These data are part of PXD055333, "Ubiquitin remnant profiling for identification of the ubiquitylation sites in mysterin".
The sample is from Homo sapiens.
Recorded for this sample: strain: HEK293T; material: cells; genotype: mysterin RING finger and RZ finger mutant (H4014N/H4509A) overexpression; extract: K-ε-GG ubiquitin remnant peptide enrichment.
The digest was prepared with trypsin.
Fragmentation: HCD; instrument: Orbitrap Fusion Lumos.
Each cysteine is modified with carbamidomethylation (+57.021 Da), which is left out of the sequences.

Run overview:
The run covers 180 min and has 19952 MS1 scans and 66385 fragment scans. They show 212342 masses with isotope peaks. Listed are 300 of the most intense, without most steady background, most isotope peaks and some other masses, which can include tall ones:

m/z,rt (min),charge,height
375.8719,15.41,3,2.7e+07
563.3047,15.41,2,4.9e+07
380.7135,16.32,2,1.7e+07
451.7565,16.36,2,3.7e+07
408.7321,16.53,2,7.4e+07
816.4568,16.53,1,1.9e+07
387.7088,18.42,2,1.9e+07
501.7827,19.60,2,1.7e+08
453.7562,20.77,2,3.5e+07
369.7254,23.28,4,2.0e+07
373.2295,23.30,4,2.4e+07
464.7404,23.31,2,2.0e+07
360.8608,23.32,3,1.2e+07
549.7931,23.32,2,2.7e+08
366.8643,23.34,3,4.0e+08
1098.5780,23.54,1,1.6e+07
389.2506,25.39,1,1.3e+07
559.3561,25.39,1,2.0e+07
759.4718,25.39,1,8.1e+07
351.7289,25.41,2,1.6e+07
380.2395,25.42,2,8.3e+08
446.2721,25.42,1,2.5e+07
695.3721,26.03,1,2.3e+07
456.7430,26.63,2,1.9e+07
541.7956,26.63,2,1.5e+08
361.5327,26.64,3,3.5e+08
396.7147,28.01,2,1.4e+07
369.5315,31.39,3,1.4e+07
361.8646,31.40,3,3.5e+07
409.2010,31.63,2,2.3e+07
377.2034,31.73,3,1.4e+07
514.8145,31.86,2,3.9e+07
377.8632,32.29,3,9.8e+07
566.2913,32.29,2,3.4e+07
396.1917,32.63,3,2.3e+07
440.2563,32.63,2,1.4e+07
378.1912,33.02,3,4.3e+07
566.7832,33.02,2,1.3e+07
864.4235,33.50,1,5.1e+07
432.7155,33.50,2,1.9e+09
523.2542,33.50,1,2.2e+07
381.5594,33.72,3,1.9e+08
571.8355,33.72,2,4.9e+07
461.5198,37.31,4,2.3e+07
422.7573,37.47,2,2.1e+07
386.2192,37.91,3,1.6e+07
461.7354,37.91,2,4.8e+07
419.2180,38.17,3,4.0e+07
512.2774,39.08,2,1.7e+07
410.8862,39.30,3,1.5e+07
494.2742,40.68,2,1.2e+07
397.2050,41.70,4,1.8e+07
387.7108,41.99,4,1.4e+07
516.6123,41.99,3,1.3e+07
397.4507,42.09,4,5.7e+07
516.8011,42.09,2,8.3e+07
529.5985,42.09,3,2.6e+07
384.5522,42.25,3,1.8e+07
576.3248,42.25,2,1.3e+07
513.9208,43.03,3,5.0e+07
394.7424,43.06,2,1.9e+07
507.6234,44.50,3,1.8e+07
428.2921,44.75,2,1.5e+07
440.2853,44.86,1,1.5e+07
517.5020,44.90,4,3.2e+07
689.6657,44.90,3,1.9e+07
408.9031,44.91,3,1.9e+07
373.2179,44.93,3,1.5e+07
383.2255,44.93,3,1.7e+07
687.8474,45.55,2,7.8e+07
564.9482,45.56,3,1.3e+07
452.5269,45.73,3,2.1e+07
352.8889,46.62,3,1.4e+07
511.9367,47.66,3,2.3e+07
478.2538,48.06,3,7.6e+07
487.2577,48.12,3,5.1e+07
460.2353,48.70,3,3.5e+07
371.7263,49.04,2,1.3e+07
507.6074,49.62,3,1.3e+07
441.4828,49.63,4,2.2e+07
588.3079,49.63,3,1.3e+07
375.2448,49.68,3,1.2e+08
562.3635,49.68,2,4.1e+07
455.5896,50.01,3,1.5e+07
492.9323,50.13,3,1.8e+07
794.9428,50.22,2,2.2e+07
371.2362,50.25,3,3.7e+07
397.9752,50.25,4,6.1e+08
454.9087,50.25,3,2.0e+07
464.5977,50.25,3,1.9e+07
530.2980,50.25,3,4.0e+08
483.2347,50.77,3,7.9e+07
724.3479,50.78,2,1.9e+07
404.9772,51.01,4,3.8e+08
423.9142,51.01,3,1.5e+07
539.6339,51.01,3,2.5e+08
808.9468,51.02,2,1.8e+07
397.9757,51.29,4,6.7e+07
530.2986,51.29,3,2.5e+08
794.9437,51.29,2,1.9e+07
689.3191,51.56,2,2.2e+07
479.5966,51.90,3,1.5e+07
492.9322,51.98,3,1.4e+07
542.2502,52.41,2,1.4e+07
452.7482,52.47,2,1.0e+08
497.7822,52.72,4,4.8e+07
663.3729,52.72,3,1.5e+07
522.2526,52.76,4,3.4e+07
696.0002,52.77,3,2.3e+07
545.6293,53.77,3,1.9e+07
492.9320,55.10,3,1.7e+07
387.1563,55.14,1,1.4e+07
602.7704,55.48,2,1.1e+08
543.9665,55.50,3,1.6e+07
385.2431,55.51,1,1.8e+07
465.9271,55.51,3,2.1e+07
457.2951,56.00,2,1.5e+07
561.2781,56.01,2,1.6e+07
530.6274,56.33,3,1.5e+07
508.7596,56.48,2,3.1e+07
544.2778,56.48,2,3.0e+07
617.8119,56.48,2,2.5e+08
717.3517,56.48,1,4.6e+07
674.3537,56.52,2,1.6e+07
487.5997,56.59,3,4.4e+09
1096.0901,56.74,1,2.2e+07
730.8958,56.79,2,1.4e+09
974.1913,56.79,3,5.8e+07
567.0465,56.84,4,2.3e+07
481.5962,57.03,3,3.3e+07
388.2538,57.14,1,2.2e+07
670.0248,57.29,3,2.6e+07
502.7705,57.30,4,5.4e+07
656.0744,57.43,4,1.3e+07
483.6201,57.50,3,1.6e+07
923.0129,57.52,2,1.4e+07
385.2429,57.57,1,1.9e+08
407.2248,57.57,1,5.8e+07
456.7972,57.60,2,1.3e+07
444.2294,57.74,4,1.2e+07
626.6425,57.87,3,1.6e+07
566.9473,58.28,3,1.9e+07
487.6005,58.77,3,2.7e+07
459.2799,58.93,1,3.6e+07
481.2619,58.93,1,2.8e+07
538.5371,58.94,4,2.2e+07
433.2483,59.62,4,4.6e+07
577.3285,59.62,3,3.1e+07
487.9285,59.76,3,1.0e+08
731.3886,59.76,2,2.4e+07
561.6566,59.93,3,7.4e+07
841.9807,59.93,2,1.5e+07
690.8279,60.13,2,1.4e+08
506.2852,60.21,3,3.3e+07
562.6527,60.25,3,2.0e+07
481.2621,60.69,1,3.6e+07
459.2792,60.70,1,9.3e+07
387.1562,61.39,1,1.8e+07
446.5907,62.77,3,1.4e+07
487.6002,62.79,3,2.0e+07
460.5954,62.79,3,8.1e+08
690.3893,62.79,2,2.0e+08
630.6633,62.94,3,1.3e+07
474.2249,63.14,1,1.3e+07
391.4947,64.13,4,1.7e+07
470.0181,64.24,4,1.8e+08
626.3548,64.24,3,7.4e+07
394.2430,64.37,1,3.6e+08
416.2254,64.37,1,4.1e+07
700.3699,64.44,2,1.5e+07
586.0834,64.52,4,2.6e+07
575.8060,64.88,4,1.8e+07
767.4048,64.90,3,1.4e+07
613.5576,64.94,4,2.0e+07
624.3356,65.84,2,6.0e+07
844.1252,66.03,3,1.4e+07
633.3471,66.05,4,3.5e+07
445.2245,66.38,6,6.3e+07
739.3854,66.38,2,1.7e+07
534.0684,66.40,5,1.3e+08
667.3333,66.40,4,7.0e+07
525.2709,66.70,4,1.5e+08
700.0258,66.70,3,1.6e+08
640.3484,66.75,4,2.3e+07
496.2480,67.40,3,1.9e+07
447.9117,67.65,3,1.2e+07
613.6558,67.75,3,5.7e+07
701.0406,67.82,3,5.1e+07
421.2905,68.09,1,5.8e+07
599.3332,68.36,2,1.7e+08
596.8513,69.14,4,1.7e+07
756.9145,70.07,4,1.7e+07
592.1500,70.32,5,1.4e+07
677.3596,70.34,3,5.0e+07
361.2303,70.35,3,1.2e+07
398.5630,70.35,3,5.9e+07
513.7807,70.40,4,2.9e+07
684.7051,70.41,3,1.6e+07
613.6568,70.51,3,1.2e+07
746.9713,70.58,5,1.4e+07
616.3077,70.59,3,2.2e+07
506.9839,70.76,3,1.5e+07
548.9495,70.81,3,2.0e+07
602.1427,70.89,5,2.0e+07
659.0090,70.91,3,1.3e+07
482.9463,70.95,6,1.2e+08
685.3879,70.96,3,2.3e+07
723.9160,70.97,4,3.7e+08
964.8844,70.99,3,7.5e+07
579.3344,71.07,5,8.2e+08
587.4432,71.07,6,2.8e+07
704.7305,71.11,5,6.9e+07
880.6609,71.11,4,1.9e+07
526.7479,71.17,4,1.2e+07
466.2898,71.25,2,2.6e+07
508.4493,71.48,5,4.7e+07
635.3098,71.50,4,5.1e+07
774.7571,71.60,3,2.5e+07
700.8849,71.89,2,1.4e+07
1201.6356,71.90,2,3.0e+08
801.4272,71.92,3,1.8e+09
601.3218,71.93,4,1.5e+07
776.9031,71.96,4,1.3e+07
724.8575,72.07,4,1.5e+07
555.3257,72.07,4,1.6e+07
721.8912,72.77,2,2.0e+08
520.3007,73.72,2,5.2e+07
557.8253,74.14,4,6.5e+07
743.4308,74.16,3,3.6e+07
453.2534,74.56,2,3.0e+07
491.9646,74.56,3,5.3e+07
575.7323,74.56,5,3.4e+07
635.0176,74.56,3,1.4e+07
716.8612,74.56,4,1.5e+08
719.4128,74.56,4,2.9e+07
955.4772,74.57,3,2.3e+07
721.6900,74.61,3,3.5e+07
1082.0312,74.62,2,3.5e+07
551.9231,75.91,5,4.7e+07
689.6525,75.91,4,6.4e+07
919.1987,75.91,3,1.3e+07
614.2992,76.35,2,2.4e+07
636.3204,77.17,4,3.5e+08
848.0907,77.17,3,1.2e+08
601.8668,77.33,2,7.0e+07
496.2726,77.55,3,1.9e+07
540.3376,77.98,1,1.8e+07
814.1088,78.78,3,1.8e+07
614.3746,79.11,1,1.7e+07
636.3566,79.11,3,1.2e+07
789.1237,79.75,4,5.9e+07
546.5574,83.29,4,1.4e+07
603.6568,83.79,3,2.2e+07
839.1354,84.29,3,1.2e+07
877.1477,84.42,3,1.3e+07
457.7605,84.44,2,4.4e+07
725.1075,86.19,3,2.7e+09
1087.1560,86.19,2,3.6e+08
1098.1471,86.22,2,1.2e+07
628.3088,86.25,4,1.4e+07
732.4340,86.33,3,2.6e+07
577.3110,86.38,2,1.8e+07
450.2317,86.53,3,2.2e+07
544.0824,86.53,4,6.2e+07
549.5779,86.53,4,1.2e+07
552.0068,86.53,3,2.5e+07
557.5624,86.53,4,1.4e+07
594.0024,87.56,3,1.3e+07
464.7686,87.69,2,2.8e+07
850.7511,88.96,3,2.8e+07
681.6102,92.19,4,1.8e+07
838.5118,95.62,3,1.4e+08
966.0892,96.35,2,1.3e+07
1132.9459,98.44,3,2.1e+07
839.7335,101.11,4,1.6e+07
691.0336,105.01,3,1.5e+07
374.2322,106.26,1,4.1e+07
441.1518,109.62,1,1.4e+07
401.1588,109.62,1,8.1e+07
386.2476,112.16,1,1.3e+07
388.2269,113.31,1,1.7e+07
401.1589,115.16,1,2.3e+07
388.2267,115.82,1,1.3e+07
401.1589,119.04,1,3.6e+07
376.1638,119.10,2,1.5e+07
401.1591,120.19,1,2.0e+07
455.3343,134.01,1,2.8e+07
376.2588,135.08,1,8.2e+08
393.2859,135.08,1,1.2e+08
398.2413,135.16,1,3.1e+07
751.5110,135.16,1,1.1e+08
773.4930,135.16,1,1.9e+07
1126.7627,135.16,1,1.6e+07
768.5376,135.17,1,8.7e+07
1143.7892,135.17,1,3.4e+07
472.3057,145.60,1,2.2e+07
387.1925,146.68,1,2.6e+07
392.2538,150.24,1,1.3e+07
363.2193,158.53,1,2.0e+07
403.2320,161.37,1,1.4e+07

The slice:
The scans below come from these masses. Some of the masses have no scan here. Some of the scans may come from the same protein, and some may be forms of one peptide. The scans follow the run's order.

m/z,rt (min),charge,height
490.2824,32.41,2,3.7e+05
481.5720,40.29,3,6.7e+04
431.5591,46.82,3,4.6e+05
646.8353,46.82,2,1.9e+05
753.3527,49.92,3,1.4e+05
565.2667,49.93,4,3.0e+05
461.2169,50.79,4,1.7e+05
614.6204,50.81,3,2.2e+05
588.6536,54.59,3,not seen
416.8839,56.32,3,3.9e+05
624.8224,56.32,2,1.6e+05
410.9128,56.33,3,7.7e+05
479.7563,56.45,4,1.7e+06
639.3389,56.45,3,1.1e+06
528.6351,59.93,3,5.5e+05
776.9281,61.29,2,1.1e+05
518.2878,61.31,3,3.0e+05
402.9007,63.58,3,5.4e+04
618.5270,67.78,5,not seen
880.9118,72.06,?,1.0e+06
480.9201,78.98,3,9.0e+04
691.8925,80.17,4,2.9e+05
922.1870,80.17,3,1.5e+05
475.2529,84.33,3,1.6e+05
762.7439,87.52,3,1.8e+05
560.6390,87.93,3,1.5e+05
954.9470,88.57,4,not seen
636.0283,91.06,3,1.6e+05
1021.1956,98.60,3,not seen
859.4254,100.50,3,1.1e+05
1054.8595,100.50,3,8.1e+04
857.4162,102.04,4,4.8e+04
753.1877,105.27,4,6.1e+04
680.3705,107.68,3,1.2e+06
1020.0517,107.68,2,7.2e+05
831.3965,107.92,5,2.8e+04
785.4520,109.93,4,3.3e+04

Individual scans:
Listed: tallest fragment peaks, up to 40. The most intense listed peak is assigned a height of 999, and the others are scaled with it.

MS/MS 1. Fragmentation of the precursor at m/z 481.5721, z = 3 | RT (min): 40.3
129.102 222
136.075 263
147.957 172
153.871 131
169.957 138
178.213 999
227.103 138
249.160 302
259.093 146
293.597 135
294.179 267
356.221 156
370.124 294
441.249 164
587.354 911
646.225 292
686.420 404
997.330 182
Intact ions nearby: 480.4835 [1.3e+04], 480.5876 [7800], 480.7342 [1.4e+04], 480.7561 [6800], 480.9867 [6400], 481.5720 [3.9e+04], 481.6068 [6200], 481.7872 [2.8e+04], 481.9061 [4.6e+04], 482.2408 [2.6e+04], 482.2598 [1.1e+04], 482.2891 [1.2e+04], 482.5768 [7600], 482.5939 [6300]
Shortlist:
- EEEEEPLPTK[+114.0429]K	0.85
Fragment matches:
y1-H2O 129.102
b2 259.093
y4^2+ 294.179
b3-H2O 370.124
PTK[+114.0429] internal 441.249
y4 587.354
b5 646.225

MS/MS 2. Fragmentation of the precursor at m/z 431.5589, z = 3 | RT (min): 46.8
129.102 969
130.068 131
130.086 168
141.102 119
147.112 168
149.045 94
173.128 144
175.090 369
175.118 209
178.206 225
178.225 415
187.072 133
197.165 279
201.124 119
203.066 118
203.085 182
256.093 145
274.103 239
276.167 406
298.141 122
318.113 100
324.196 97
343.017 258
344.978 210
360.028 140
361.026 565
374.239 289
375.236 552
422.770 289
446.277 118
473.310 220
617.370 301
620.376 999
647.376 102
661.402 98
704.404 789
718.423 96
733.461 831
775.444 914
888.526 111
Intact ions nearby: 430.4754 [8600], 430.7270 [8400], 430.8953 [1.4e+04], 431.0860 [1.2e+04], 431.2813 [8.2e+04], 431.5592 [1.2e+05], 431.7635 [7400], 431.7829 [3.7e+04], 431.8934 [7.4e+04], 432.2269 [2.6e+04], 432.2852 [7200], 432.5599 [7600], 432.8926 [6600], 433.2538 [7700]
Shortlist:
- MADSLASK[+114.0429]VTR	0.99
Fragment matches:
a2 175.090
y1 175.118
b2 203.085
ADS-H2O internal 256.093
ADS internal 274.103
y2 276.167
b3 318.113
y3 375.236
y4 617.370
y5 704.404
y6 775.444
y7 888.526

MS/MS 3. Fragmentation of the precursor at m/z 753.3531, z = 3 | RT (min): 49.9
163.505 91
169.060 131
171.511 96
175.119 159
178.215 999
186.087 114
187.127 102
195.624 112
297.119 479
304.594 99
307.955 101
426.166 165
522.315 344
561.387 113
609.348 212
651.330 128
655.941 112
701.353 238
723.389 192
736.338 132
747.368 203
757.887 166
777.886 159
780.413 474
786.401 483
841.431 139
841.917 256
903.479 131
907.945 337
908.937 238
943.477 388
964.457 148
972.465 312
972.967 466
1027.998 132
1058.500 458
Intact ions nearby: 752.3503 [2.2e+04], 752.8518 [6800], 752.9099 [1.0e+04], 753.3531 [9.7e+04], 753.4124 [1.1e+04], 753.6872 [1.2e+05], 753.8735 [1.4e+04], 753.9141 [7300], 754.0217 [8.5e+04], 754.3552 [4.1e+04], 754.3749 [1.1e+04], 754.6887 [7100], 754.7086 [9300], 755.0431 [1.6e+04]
Shortlist:
- EGQEDQGLTK[+114.0429]DYGNSPLHR	0.99
Fragment matches:
b2-H2O 169.060
y1 175.119
GQ internal 186.087
b3-H2O 297.119
b4-H2O 426.166
y4 522.315
y5 609.348
y11^2+ 701.353
y6 723.389
y12^2+ 757.887
y13-NH3^2+ 777.886
y7 780.413
y13^2+ 786.401
y14-H2O^2+ 841.431
y14-NH3^2+ 841.917
y15^2+ 907.945
y8 943.477
y16^2+ 972.465
y16^2+ iso1 972.967
y9 1058.500

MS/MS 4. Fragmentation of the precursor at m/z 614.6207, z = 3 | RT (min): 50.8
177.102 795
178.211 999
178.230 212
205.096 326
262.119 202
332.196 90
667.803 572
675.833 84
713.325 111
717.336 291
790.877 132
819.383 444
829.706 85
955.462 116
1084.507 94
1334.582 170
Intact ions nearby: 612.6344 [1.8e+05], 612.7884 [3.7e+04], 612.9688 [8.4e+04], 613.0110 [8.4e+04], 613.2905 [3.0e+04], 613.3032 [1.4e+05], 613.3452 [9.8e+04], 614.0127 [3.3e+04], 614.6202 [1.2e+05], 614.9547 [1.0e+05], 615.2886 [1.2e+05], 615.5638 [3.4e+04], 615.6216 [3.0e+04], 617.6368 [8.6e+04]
Shortlist:
- GFGFVSYEK[+114.0429]HEDANK	0.99
Fragment matches:
a2 177.102
b2 205.096
b3 262.119
y3 332.196
y10^2+ 667.803
y6 713.325
y11^2+ 717.336
y12^2+ 790.877
y13^2+ 819.383
y7 955.462
y8 1084.507
y10 1334.582

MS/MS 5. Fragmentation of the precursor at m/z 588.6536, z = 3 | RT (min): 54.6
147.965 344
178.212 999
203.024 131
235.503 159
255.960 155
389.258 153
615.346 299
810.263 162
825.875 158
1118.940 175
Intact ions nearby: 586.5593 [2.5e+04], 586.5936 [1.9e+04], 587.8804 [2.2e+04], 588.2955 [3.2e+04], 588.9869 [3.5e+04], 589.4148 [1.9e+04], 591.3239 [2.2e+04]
Shortlist:
- KLDPGWNPQIPEK[+114.0429]K	0.50
- KLDPGWNPQIPEKK[+114.0429]	0.10
Too few site-determining ions to place the modification firmly.
Fragment matches, taking the likeliest candidate:
y2 389.258
y4 615.346

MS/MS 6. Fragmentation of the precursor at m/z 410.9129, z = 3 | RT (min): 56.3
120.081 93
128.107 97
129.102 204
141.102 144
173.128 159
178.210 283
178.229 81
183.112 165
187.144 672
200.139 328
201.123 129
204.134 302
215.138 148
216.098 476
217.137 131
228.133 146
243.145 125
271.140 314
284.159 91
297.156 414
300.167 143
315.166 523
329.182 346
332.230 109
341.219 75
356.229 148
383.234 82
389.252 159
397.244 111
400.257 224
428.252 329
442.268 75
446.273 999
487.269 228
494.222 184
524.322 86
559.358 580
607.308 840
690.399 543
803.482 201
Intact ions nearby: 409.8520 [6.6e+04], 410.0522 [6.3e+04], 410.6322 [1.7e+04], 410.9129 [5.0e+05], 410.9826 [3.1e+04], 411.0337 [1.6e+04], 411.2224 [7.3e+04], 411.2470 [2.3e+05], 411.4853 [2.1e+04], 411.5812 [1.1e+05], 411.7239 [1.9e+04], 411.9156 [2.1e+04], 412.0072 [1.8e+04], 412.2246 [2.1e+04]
Shortlist:
- VTNLLMLK[+114.0429]GK	0.85
- VTNILMLK[+114.0429]GK	0.10
The I/L forms fit the peaks equally well.
Fragment matches, taking the likeliest candidate:
y1-H2O 129.102
a2 173.128
b2-H2O 183.112
NL-CO internal 200.139
b2 201.123
y2 204.134
TN internal 216.098
NL internal 228.133
b3-H2O 297.156
K[+114.0429]G internal 300.167
b3 315.166
TNL internal 329.182
NLL internal 341.219
LK[+114.0429] internal 356.229
a4 400.257
b4 428.252
TNLL internal 442.268
y3 446.273
MLK[+114.0429] internal 487.269
y4 559.358
y5 690.399
y6 803.482

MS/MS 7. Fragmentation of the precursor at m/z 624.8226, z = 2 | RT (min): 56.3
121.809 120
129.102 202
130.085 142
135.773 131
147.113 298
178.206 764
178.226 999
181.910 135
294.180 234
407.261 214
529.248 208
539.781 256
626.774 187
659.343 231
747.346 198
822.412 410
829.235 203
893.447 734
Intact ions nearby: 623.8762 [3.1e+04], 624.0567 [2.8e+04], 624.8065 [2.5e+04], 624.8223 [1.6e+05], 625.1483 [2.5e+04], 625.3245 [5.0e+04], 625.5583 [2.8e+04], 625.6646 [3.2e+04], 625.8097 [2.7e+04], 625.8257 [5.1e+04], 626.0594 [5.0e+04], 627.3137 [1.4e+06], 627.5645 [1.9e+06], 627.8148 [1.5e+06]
Shortlist:
- [+42.0106]-AK[+114.0429]AYDHLFK	0.99
Fragment matches:
y1-H2O 129.102
y1-NH3 130.085
y1 147.113
y2 294.180
y3 407.261
y5 659.343
y6 822.412
y7 893.447

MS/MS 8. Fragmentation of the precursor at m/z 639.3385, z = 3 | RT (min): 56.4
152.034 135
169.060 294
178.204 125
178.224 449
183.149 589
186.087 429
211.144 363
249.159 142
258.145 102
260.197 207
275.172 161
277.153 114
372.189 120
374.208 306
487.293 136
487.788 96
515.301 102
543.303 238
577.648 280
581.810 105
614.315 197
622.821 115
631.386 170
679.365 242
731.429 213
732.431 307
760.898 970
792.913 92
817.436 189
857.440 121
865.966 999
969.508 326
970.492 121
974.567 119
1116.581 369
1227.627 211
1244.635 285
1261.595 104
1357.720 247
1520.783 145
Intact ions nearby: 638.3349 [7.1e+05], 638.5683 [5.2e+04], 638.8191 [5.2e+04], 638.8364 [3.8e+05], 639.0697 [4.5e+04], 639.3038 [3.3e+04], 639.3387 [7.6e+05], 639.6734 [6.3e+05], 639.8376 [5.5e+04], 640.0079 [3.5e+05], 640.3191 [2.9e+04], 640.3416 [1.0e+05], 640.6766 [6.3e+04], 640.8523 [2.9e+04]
Shortlist:
- GQPIYIQFSNHK[+114.0429]ELK	0.98
Fragment matches:
b2-NH3 169.060
PI-CO internal 183.149
b2 186.087
PI internal 211.144
IY-CO internal 249.159
y2 260.197
IY internal 277.153
K[+114.0429]E internal 372.189
PIY internal 374.208
PIYI internal 487.293
y13^3+ 577.648
y9-NH3^2+ 614.315
y9^2+ 622.821
y4 631.386
y10^2+ 679.365
y11^2+ 760.898
y12^2+ 817.436
y13-NH3^2+ 857.440
y13^2+ 865.966
y7 969.508
y8 1116.581
y9-NH3 1227.627
y9 1244.635
y10 1357.720
y11 1520.783

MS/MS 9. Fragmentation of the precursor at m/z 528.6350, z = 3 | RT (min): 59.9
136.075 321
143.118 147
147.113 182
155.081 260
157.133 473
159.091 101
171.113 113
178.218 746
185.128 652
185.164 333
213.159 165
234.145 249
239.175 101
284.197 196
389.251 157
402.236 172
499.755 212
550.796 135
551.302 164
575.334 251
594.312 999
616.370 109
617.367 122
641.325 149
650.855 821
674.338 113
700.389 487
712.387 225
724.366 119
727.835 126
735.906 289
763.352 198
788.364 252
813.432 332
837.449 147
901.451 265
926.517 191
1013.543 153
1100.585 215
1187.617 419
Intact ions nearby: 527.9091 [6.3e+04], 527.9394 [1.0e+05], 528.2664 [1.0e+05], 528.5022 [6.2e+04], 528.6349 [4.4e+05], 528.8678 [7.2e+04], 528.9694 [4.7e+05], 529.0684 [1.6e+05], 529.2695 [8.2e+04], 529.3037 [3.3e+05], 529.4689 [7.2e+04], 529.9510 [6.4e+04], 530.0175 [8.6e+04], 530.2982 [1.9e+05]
Shortlist:
- LAVLSSSLTHWK[+114.0429]K	0.98
Fragment matches:
AV-CO internal 143.118
y1 147.113
a2 157.133
imm W 159.091
AV internal 171.113
b2 185.128
VL-CO internal 185.164
VL internal 213.159
b3 284.197
y2 389.251
y8^2+ 550.796
y8^2+ iso1 551.302
y3 575.334
y9^2+ 594.312
y10^2+ 650.855
y11^2+ 700.389
y4 712.387
y12^2+ 735.906
y5 813.432
y6 926.517
y7 1013.543
y8 1100.585
y9 1187.617

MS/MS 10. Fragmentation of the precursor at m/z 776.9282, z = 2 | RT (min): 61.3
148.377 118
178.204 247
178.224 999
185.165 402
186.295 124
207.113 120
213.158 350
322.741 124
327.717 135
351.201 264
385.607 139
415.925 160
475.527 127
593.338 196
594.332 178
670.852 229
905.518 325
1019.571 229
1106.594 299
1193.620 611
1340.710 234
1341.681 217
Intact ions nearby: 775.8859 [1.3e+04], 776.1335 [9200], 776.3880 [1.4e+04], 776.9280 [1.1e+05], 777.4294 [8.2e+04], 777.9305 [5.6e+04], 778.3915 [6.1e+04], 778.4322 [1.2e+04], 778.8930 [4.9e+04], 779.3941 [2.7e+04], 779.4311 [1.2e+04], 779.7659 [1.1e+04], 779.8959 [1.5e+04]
Shortlist:
- VLFSSNGGVVK[+114.0429]GFK	0.98
Fragment matches:
a2 185.165
b2 213.158
y3 351.201
y4 593.338
y12^2+ 670.852
y8 905.518
y9 1019.571
y10 1106.594
y11 1193.620
y12 1340.710

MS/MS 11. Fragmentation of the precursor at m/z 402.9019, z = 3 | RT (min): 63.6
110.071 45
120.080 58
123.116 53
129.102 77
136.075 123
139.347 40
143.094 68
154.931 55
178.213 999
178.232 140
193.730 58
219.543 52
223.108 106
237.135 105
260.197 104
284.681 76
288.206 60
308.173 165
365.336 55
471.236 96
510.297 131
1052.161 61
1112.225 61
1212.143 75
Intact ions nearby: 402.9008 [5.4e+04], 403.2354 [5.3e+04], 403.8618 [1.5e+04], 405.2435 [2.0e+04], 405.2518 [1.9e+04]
Shortlist:
- VHAYIISYLK	0.90
Fragment matches:
imm H 110.071
y1-H2O 129.102
imm Y 136.075
b2 237.135
y2 260.197
b3 308.173
b4 471.236
y4 510.297

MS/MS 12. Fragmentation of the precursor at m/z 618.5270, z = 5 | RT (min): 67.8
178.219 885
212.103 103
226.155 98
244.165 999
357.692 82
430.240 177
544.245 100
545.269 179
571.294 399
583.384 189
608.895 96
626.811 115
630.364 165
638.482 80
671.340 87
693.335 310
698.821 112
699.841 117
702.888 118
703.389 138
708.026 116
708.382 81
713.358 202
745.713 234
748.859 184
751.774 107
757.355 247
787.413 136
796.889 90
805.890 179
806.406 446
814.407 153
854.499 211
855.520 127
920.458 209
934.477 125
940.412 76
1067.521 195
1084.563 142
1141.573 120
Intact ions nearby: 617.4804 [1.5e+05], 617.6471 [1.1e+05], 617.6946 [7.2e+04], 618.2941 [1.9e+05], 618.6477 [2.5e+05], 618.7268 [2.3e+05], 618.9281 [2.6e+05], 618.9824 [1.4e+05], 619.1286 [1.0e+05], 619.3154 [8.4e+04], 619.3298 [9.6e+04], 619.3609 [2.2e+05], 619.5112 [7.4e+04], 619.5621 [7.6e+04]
Shortlist:
- KLLLDPSSPPTK[+114.0429]ALN[+0.9840]GAEPNYHSLPSAR	0.90
Fragment matches:
y4 430.240
y10^2+ 571.294
b5 583.384
y11-H2O^2+ 626.811
y6 630.364
y12^2+ 671.340
y13^2+ 699.841
y19^3+ 713.358
y20^3+ 745.713
y14^2+ 757.355
b8 854.499
y10 1141.573

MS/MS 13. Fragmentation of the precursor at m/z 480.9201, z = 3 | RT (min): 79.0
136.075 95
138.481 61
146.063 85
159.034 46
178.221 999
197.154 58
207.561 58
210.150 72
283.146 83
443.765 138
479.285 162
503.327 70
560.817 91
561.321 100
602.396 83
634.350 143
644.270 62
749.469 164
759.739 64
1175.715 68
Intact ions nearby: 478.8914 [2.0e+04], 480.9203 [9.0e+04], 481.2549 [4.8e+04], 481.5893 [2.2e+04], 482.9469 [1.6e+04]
Shortlist:
- [+42.0106]-MFYAHFVLSKR	0.99
Fragment matches:
imm Y 136.075
a1 146.063
y7^2+ 443.765
y8^2+ 479.285
y4 503.327
y9^2+ 560.817
y9^2+ iso1 561.321
y5 602.396
y10^2+ 634.350
y6 749.469

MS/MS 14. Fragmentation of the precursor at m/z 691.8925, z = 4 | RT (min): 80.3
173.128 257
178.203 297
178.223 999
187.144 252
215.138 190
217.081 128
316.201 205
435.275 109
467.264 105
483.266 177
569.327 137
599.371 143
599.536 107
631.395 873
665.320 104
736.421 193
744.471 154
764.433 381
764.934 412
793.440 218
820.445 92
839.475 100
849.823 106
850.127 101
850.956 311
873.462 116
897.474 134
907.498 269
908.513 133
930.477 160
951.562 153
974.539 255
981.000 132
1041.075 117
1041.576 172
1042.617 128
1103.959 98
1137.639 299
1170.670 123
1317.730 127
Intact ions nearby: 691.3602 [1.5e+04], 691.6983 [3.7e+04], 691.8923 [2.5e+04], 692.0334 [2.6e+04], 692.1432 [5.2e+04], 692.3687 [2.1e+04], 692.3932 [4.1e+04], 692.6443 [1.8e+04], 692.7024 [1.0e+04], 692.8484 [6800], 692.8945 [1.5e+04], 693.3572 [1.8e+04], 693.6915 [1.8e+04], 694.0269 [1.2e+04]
Shortlist:
- SLQK[+114.0429]IGPILDNSTLQSEVKPILEK	0.90
Fragment matches:
a2 173.128
y5 599.371
y13^2+ 736.421
y14^2+ 793.440
y15^2+ 850.956
y16^2+ 907.498
b8 951.562
y19^2+ 1041.075
y19^2+ iso1 1041.576
y9 1042.617
y10 1170.670

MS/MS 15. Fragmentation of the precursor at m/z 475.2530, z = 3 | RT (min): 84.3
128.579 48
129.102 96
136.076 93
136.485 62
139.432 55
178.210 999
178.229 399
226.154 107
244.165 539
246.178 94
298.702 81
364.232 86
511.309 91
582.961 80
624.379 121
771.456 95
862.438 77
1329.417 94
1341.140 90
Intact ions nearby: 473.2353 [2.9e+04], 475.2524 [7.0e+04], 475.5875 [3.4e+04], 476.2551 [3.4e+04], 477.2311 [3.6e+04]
Shortlist:
- LLHFLFMYDPK	0.99
Fragment matches:
y1-H2O 129.102
imm Y 136.076
y2-H2O 226.154
y2 244.165
b3 364.232
b4 511.309
b5 624.379
b6 771.456

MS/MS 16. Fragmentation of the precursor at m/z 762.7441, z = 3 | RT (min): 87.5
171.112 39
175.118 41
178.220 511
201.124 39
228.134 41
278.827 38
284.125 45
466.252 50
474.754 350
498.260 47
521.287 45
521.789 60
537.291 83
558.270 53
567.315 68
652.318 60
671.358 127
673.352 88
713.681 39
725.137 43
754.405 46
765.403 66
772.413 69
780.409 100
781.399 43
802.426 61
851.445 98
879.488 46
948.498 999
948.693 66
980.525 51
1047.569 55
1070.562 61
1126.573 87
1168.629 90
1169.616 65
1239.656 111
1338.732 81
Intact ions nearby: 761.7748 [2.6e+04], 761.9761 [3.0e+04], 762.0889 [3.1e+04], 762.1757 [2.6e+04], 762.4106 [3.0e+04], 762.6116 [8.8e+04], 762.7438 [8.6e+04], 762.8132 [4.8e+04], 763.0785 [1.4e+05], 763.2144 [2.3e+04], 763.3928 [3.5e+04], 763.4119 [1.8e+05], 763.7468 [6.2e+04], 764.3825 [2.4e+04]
Shortlist:
- AVGPEITK[+114.0429]TDLVPAFQNLMK	0.90
Fragment matches:
b2 171.112
b3 228.134
GPE internal 284.125
y8^2+ 474.754
PAFQN internal 558.270
b6 567.315
y6 780.409
y7 851.445
y8 948.498
y9 1047.569
b19^2+ 1070.562
b10 1126.573
b11 1239.656
b12 1338.732

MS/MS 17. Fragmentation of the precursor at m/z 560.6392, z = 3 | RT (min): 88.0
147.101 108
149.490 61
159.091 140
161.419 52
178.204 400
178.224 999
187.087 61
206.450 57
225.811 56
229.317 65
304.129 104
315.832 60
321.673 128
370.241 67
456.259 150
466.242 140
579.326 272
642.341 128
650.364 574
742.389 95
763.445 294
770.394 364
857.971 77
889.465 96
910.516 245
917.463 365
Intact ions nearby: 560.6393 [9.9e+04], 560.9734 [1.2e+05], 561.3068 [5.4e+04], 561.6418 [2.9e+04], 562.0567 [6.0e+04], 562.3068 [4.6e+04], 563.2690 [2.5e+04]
Shortlist:
- RGEIWQFLALQYR	0.99
Fragment matches:
imm W 159.091
b5^2+ 321.673
b4 456.259
y3 466.242
y4 579.326
b5 642.341
y5 650.364
y6 763.445
b6 770.394
a7 889.465
y7 910.516
b7 917.463

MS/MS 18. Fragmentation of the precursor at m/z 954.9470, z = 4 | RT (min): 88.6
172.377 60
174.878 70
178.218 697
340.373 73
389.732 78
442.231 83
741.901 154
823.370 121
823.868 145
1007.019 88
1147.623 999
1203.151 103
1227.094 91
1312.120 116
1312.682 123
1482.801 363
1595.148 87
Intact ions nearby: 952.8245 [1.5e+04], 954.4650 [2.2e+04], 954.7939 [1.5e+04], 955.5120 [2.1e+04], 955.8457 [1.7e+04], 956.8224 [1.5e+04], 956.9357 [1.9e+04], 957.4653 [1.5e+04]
Shortlist: unidentified

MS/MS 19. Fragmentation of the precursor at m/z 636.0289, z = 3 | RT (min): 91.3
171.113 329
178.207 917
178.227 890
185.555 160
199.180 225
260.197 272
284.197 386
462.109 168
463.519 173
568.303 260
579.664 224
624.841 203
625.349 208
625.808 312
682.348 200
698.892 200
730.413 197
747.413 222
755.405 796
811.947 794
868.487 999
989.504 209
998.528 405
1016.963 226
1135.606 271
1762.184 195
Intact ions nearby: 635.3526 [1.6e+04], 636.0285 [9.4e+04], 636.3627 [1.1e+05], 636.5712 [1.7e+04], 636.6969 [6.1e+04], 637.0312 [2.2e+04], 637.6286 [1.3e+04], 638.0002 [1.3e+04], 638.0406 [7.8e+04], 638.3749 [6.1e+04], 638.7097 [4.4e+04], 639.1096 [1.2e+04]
Shortlist:
- GLLINFIHHNW[+3.9949]PSLLK	0.35
Fragment matches:
b2 171.113
y2 260.197
b3 284.197
y9^2+ 568.303
y10^2+ 624.841
y10^2+ iso1 625.349
y6-NH3 730.413
y12^2+ 755.405
y13^2+ 811.947
y14^2+ 868.487
y8 998.528
y9 1135.606

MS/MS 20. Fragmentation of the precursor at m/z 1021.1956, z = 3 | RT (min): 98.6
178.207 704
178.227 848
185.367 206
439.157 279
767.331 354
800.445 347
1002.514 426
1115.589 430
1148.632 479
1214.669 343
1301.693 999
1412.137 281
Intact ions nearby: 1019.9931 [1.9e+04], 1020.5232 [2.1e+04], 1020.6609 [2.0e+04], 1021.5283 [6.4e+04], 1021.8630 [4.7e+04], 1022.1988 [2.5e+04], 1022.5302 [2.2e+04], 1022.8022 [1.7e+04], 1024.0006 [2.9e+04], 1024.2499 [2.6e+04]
Shortlist:
- FMCSQLPNQVLK[+114.0429]SISVIDSPGILSGEK	0.60
Fragment matches:
b6 767.331
y8 800.445
y10 1002.514
y11 1115.589
y12 1214.669
y13 1301.693

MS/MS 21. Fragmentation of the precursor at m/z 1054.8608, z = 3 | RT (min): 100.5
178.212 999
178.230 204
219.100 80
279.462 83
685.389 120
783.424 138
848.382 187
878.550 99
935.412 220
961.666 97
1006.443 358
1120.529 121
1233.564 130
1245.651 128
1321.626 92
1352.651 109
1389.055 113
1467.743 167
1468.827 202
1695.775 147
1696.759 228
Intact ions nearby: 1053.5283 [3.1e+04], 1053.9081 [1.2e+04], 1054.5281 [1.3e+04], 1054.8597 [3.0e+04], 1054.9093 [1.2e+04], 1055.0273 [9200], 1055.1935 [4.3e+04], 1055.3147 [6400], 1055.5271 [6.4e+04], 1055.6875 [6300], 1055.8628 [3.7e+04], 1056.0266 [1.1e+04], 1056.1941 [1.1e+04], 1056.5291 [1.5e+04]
Shortlist:
- VLELDNVK[+114.0429]SEIIPMFSNLASDEQDSVR	0.60
Fragment matches:
b7 783.424
y7 848.382
y8 935.412
y9 1006.443
y11 1233.564
y15 1695.775

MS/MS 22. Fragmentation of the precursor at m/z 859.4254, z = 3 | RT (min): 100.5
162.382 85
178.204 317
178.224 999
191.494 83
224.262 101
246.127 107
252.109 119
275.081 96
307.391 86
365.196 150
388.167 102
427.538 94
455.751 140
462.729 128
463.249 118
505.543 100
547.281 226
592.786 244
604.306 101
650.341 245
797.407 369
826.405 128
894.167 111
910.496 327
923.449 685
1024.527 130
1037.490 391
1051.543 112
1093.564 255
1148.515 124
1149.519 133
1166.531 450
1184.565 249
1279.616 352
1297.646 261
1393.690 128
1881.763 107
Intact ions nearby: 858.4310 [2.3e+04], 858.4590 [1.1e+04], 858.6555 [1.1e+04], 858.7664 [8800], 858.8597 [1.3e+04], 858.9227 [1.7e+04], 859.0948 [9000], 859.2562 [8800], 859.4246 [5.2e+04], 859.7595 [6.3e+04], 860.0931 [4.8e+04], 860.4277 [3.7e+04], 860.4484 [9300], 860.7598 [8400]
Shortlist:
- NHIWVFINCLIENPTFDSQTK	0.99
Fragment matches:
b2 252.109
NC internal 275.081
b3 365.196
INC internal 388.167
b7^2+ 455.751
y4 463.249
b9^2+ 592.786
b5 650.341
b6 797.407
y7 826.405
b7 910.496
y8 923.449
b8 1024.527
y9 1037.490
y10-H2O 1148.515
y10-NH3 1149.519
y10 1166.531
b9 1184.565
y11 1279.616
b10 1297.646
b11-NH3 1393.690

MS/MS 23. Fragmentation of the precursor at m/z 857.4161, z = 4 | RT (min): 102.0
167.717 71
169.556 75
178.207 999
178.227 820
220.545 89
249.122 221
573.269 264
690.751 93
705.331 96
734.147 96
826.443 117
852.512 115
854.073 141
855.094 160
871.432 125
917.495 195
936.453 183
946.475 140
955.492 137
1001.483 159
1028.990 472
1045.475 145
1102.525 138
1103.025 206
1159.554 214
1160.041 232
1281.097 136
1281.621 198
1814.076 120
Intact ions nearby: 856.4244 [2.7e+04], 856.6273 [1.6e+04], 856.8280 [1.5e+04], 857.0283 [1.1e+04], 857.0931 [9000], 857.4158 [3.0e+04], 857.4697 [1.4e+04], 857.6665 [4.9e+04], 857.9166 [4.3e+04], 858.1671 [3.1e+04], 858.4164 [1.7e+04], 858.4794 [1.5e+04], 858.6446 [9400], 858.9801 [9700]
Shortlist:
- EFTNVYIK[+114.0429]NFGEEVDDESLKELFSQFGK	0.90
Fragment matches:
a2 249.122
b5-H2O 573.269
y7 826.443
y21^3+ 854.073
y15^2+ 871.432
y8 955.492
y18^2+ 1028.990
y19^2+ 1102.525
y19^2+ iso1 1103.025
y20^2+ 1159.554

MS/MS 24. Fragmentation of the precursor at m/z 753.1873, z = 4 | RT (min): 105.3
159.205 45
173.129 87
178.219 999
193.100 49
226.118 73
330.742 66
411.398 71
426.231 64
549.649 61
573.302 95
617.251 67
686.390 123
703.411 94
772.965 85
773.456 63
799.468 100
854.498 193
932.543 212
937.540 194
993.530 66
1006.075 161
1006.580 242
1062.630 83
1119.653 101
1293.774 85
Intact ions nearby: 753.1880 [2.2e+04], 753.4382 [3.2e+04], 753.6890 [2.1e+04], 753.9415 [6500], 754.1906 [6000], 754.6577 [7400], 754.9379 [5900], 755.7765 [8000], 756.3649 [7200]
Shortlist:
- VTPQSLFILFGVYGDVQRVKILFNKK	0.60
Fragment matches:
a2 173.129
b4 426.231
PQSLF internal 573.302
PQSLFI internal 686.390
y13^2+ 772.965
y14^2+ 854.498
y16^2+ 932.543
y17^2+ 1006.075
y17^2+ iso1 1006.580

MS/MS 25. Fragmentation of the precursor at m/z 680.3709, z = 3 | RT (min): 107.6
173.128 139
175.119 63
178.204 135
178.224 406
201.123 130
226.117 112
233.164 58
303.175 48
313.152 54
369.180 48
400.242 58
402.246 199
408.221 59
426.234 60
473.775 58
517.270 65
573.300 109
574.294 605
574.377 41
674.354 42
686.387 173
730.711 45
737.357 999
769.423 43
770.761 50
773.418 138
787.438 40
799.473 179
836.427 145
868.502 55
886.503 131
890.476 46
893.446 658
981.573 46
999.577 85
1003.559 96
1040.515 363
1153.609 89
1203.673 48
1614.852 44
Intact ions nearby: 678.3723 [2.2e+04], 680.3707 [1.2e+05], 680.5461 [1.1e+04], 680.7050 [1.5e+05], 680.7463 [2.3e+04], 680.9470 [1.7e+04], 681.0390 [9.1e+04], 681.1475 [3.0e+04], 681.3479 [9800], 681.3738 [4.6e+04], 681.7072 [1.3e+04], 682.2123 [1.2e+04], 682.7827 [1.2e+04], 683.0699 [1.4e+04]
Shortlist:
- VTPQSLFILFGVYGDVQR	0.99
Fragment matches:
a2 173.128
y1 175.119
b2 201.123
PQ internal 226.117
y2 303.175
PQS internal 313.152
y6^2+ 369.180
y3 402.246
b4-H2O 408.221
b4 426.234
y4 517.270
PQSLF internal 573.300
y5 574.294
PQSLFI internal 686.387
y6 737.357
b7 773.418
y7 836.427
b8 886.503
y8 893.446
b9-H2O 981.573
b9 999.577
y9 1040.515
y10 1153.609
b11 1203.673

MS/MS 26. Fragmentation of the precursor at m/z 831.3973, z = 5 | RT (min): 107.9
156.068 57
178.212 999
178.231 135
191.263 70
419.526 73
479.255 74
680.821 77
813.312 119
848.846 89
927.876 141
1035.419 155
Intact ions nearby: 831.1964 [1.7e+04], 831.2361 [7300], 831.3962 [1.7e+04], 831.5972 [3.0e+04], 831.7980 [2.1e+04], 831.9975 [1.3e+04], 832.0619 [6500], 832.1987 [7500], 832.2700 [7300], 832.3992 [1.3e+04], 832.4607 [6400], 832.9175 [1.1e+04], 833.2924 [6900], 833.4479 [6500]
Shortlist:
- TDEQALLSSILAK[+114.0429]TASNIIDVSAADSQGMEQHEYMDR at M+1	0.60
Fragment matches:
y13^2+ 813.312
y14^2+ 848.846
y16^2+ 927.876

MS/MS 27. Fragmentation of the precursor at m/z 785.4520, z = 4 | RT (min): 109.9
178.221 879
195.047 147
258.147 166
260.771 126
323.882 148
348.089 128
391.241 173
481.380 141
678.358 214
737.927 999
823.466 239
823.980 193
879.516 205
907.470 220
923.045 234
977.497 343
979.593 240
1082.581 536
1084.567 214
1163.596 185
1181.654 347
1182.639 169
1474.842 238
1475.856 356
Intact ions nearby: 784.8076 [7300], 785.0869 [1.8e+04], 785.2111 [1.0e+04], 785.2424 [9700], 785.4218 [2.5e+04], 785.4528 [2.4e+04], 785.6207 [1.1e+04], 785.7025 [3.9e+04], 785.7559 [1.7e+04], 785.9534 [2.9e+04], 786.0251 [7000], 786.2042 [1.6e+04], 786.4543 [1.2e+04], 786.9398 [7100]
Shortlist:
- KLPIDVTEGEVISLGLPFGK[+114.0429]VTNLLMLK	0.55
Fragment matches:
SLG internal 258.147
y3 391.241
y12^2+ 737.927
b16-H2O^2+ 823.980
y15^2+ 879.516
y16^2+ 923.045
y17^2+ 979.593
b10 1082.581
b11 1181.654
y12 1474.842
y12 iso1 1475.856

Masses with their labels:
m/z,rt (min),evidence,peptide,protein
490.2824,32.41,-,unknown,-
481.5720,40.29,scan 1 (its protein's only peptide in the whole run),EEEEEPLPTK[+114.0429]K,ANTXR2 (rests on one peptide)
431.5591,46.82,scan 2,MADSLASK[+114.0429]VTR,BET1L
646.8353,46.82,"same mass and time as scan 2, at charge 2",MADSLASK[+114.0429]VTR,BET1L
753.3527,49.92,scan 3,EGQEDQGLTK[+114.0429]DYGNSPLHR,PTBP1
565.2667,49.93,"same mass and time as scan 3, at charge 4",EGQEDQGLTK[+114.0429]DYGNSPLHR,PTBP1
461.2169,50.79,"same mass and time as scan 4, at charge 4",GFGFVSYEK[+114.0429]HEDANK,PABPC4
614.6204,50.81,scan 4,GFGFVSYEK[+114.0429]HEDANK,PABPC4
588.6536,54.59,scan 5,KLDPGWNPQIPEK[+114.0429]K (only a guess),"ACBD6, if the peptide is right"
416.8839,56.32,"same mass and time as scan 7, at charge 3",[+42.0106]-AK[+114.0429]AYDHLFK,RAB13
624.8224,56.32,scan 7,[+42.0106]-AK[+114.0429]AYDHLFK,RAB13
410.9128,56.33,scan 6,VTNLLMLK[+114.0429]GK,PTBP1 (or a close relative)
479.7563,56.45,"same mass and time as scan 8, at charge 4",GQPIYIQFSNHK[+114.0429]ELK,PTBP1
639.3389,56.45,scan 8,GQPIYIQFSNHK[+114.0429]ELK,PTBP1
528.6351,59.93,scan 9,LAVLSSSLTHWK[+114.0429]K,LAMTOR1
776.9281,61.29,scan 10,VLFSSNGGVVK[+114.0429]GFK,PTBP1
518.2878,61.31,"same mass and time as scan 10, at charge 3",VLFSSNGGVVK[+114.0429]GFK,PTBP1
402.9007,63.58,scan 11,VHAYIISYLK,EHD4 (or a close relative)
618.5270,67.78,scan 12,KLLLDPSSPPTK[+114.0429]ALN[+0.9840]GAEPNYHSLPSAR,LAMTOR1
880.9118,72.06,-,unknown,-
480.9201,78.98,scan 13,[+42.0106]-MFYAHFVLSKR,RAD21
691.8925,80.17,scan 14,SLQK[+114.0429]IGPILDNSTLQSEVKPILEK,PPP2R1A
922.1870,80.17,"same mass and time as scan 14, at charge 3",SLQK[+114.0429]IGPILDNSTLQSEVKPILEK,PPP2R1A
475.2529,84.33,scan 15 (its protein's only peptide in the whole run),LLHFLFMYDPK,CDK10 (rests on one peptide)
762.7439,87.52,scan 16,AVGPEITK[+114.0429]TDLVPAFQNLMK,PPP2R1A
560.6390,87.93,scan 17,RGEIWQFLALQYR,TBC1D4
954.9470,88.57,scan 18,unknown,-
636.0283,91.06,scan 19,GLLINFIHHNW[+3.9949]PSLLK (only a guess),"TOP2B, if the peptide is right"
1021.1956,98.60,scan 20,FMCSQLPNQVLK[+114.0429]SISVIDSPGILSGEK (uncertain),"EHD4, if the peptide is right"
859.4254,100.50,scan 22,NHIWVFINCLIENPTFDSQTK,TOP2B
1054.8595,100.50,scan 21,VLELDNVK[+114.0429]SEIIPMFSNLASDEQDSVR (uncertain),"PPP2R1A, if the peptide is right"
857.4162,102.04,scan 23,EFTNVYIK[+114.0429]NFGEEVDDESLKELFSQFGK,PABPC4
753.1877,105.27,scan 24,VTPQSLFILFGVYGDVQRVKILFNKK (uncertain),"PTBP1, if the peptide is right"
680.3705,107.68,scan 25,VTPQSLFILFGVYGDVQR,PTBP1
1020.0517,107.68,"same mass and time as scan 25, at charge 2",VTPQSLFILFGVYGDVQR,PTBP1
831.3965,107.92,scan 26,TDEQALLSSILAK[+114.0429]TASNIIDVSAADSQGMEQHEYMDR at M+1 (uncertain),"LAMTOR1, if the peptide is right"
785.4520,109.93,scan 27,KLPIDVTEGEVISLGLPFGK[+114.0429]VTNLLMLK (uncertain),"PTBP1, if the peptide is right"

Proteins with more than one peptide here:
- Scans 3, 6, 8, 10 and 25: 5 peptides of Polypyrimidine tract-binding protein 1 (PTBP1, P26599). These scans cover residues 85-94, 123-137, 375-392, 445-463 and 498-511 of its 557 residues. 1 of the peptides could also come from a close relative. Scans 24 and 27 may belong here too.
- Scans 4 and 23: 2 peptides of Polyadenylate-binding protein 4 (PABPC4, Q13310). These scans cover residues 189-216 and 232-246 of its 644 residues.
- Scans 9 and 12: 2 peptides of Ragulator complex protein LAMTOR1 (LAMTOR1, Q6IAA8). These scans cover residues 20-47 and 92-104 of its 161 residues. Scan 26 may belong here too.
- Scans 14 and 16: 2 peptides of Serine/threonine-protein phosphatase 2A 65 kDa regulatory subunit A alpha isoform (PPP2R1A, P30153). These scans cover residues 273-292 and 543-566 of its 589 residues. Scan 21 may belong here too.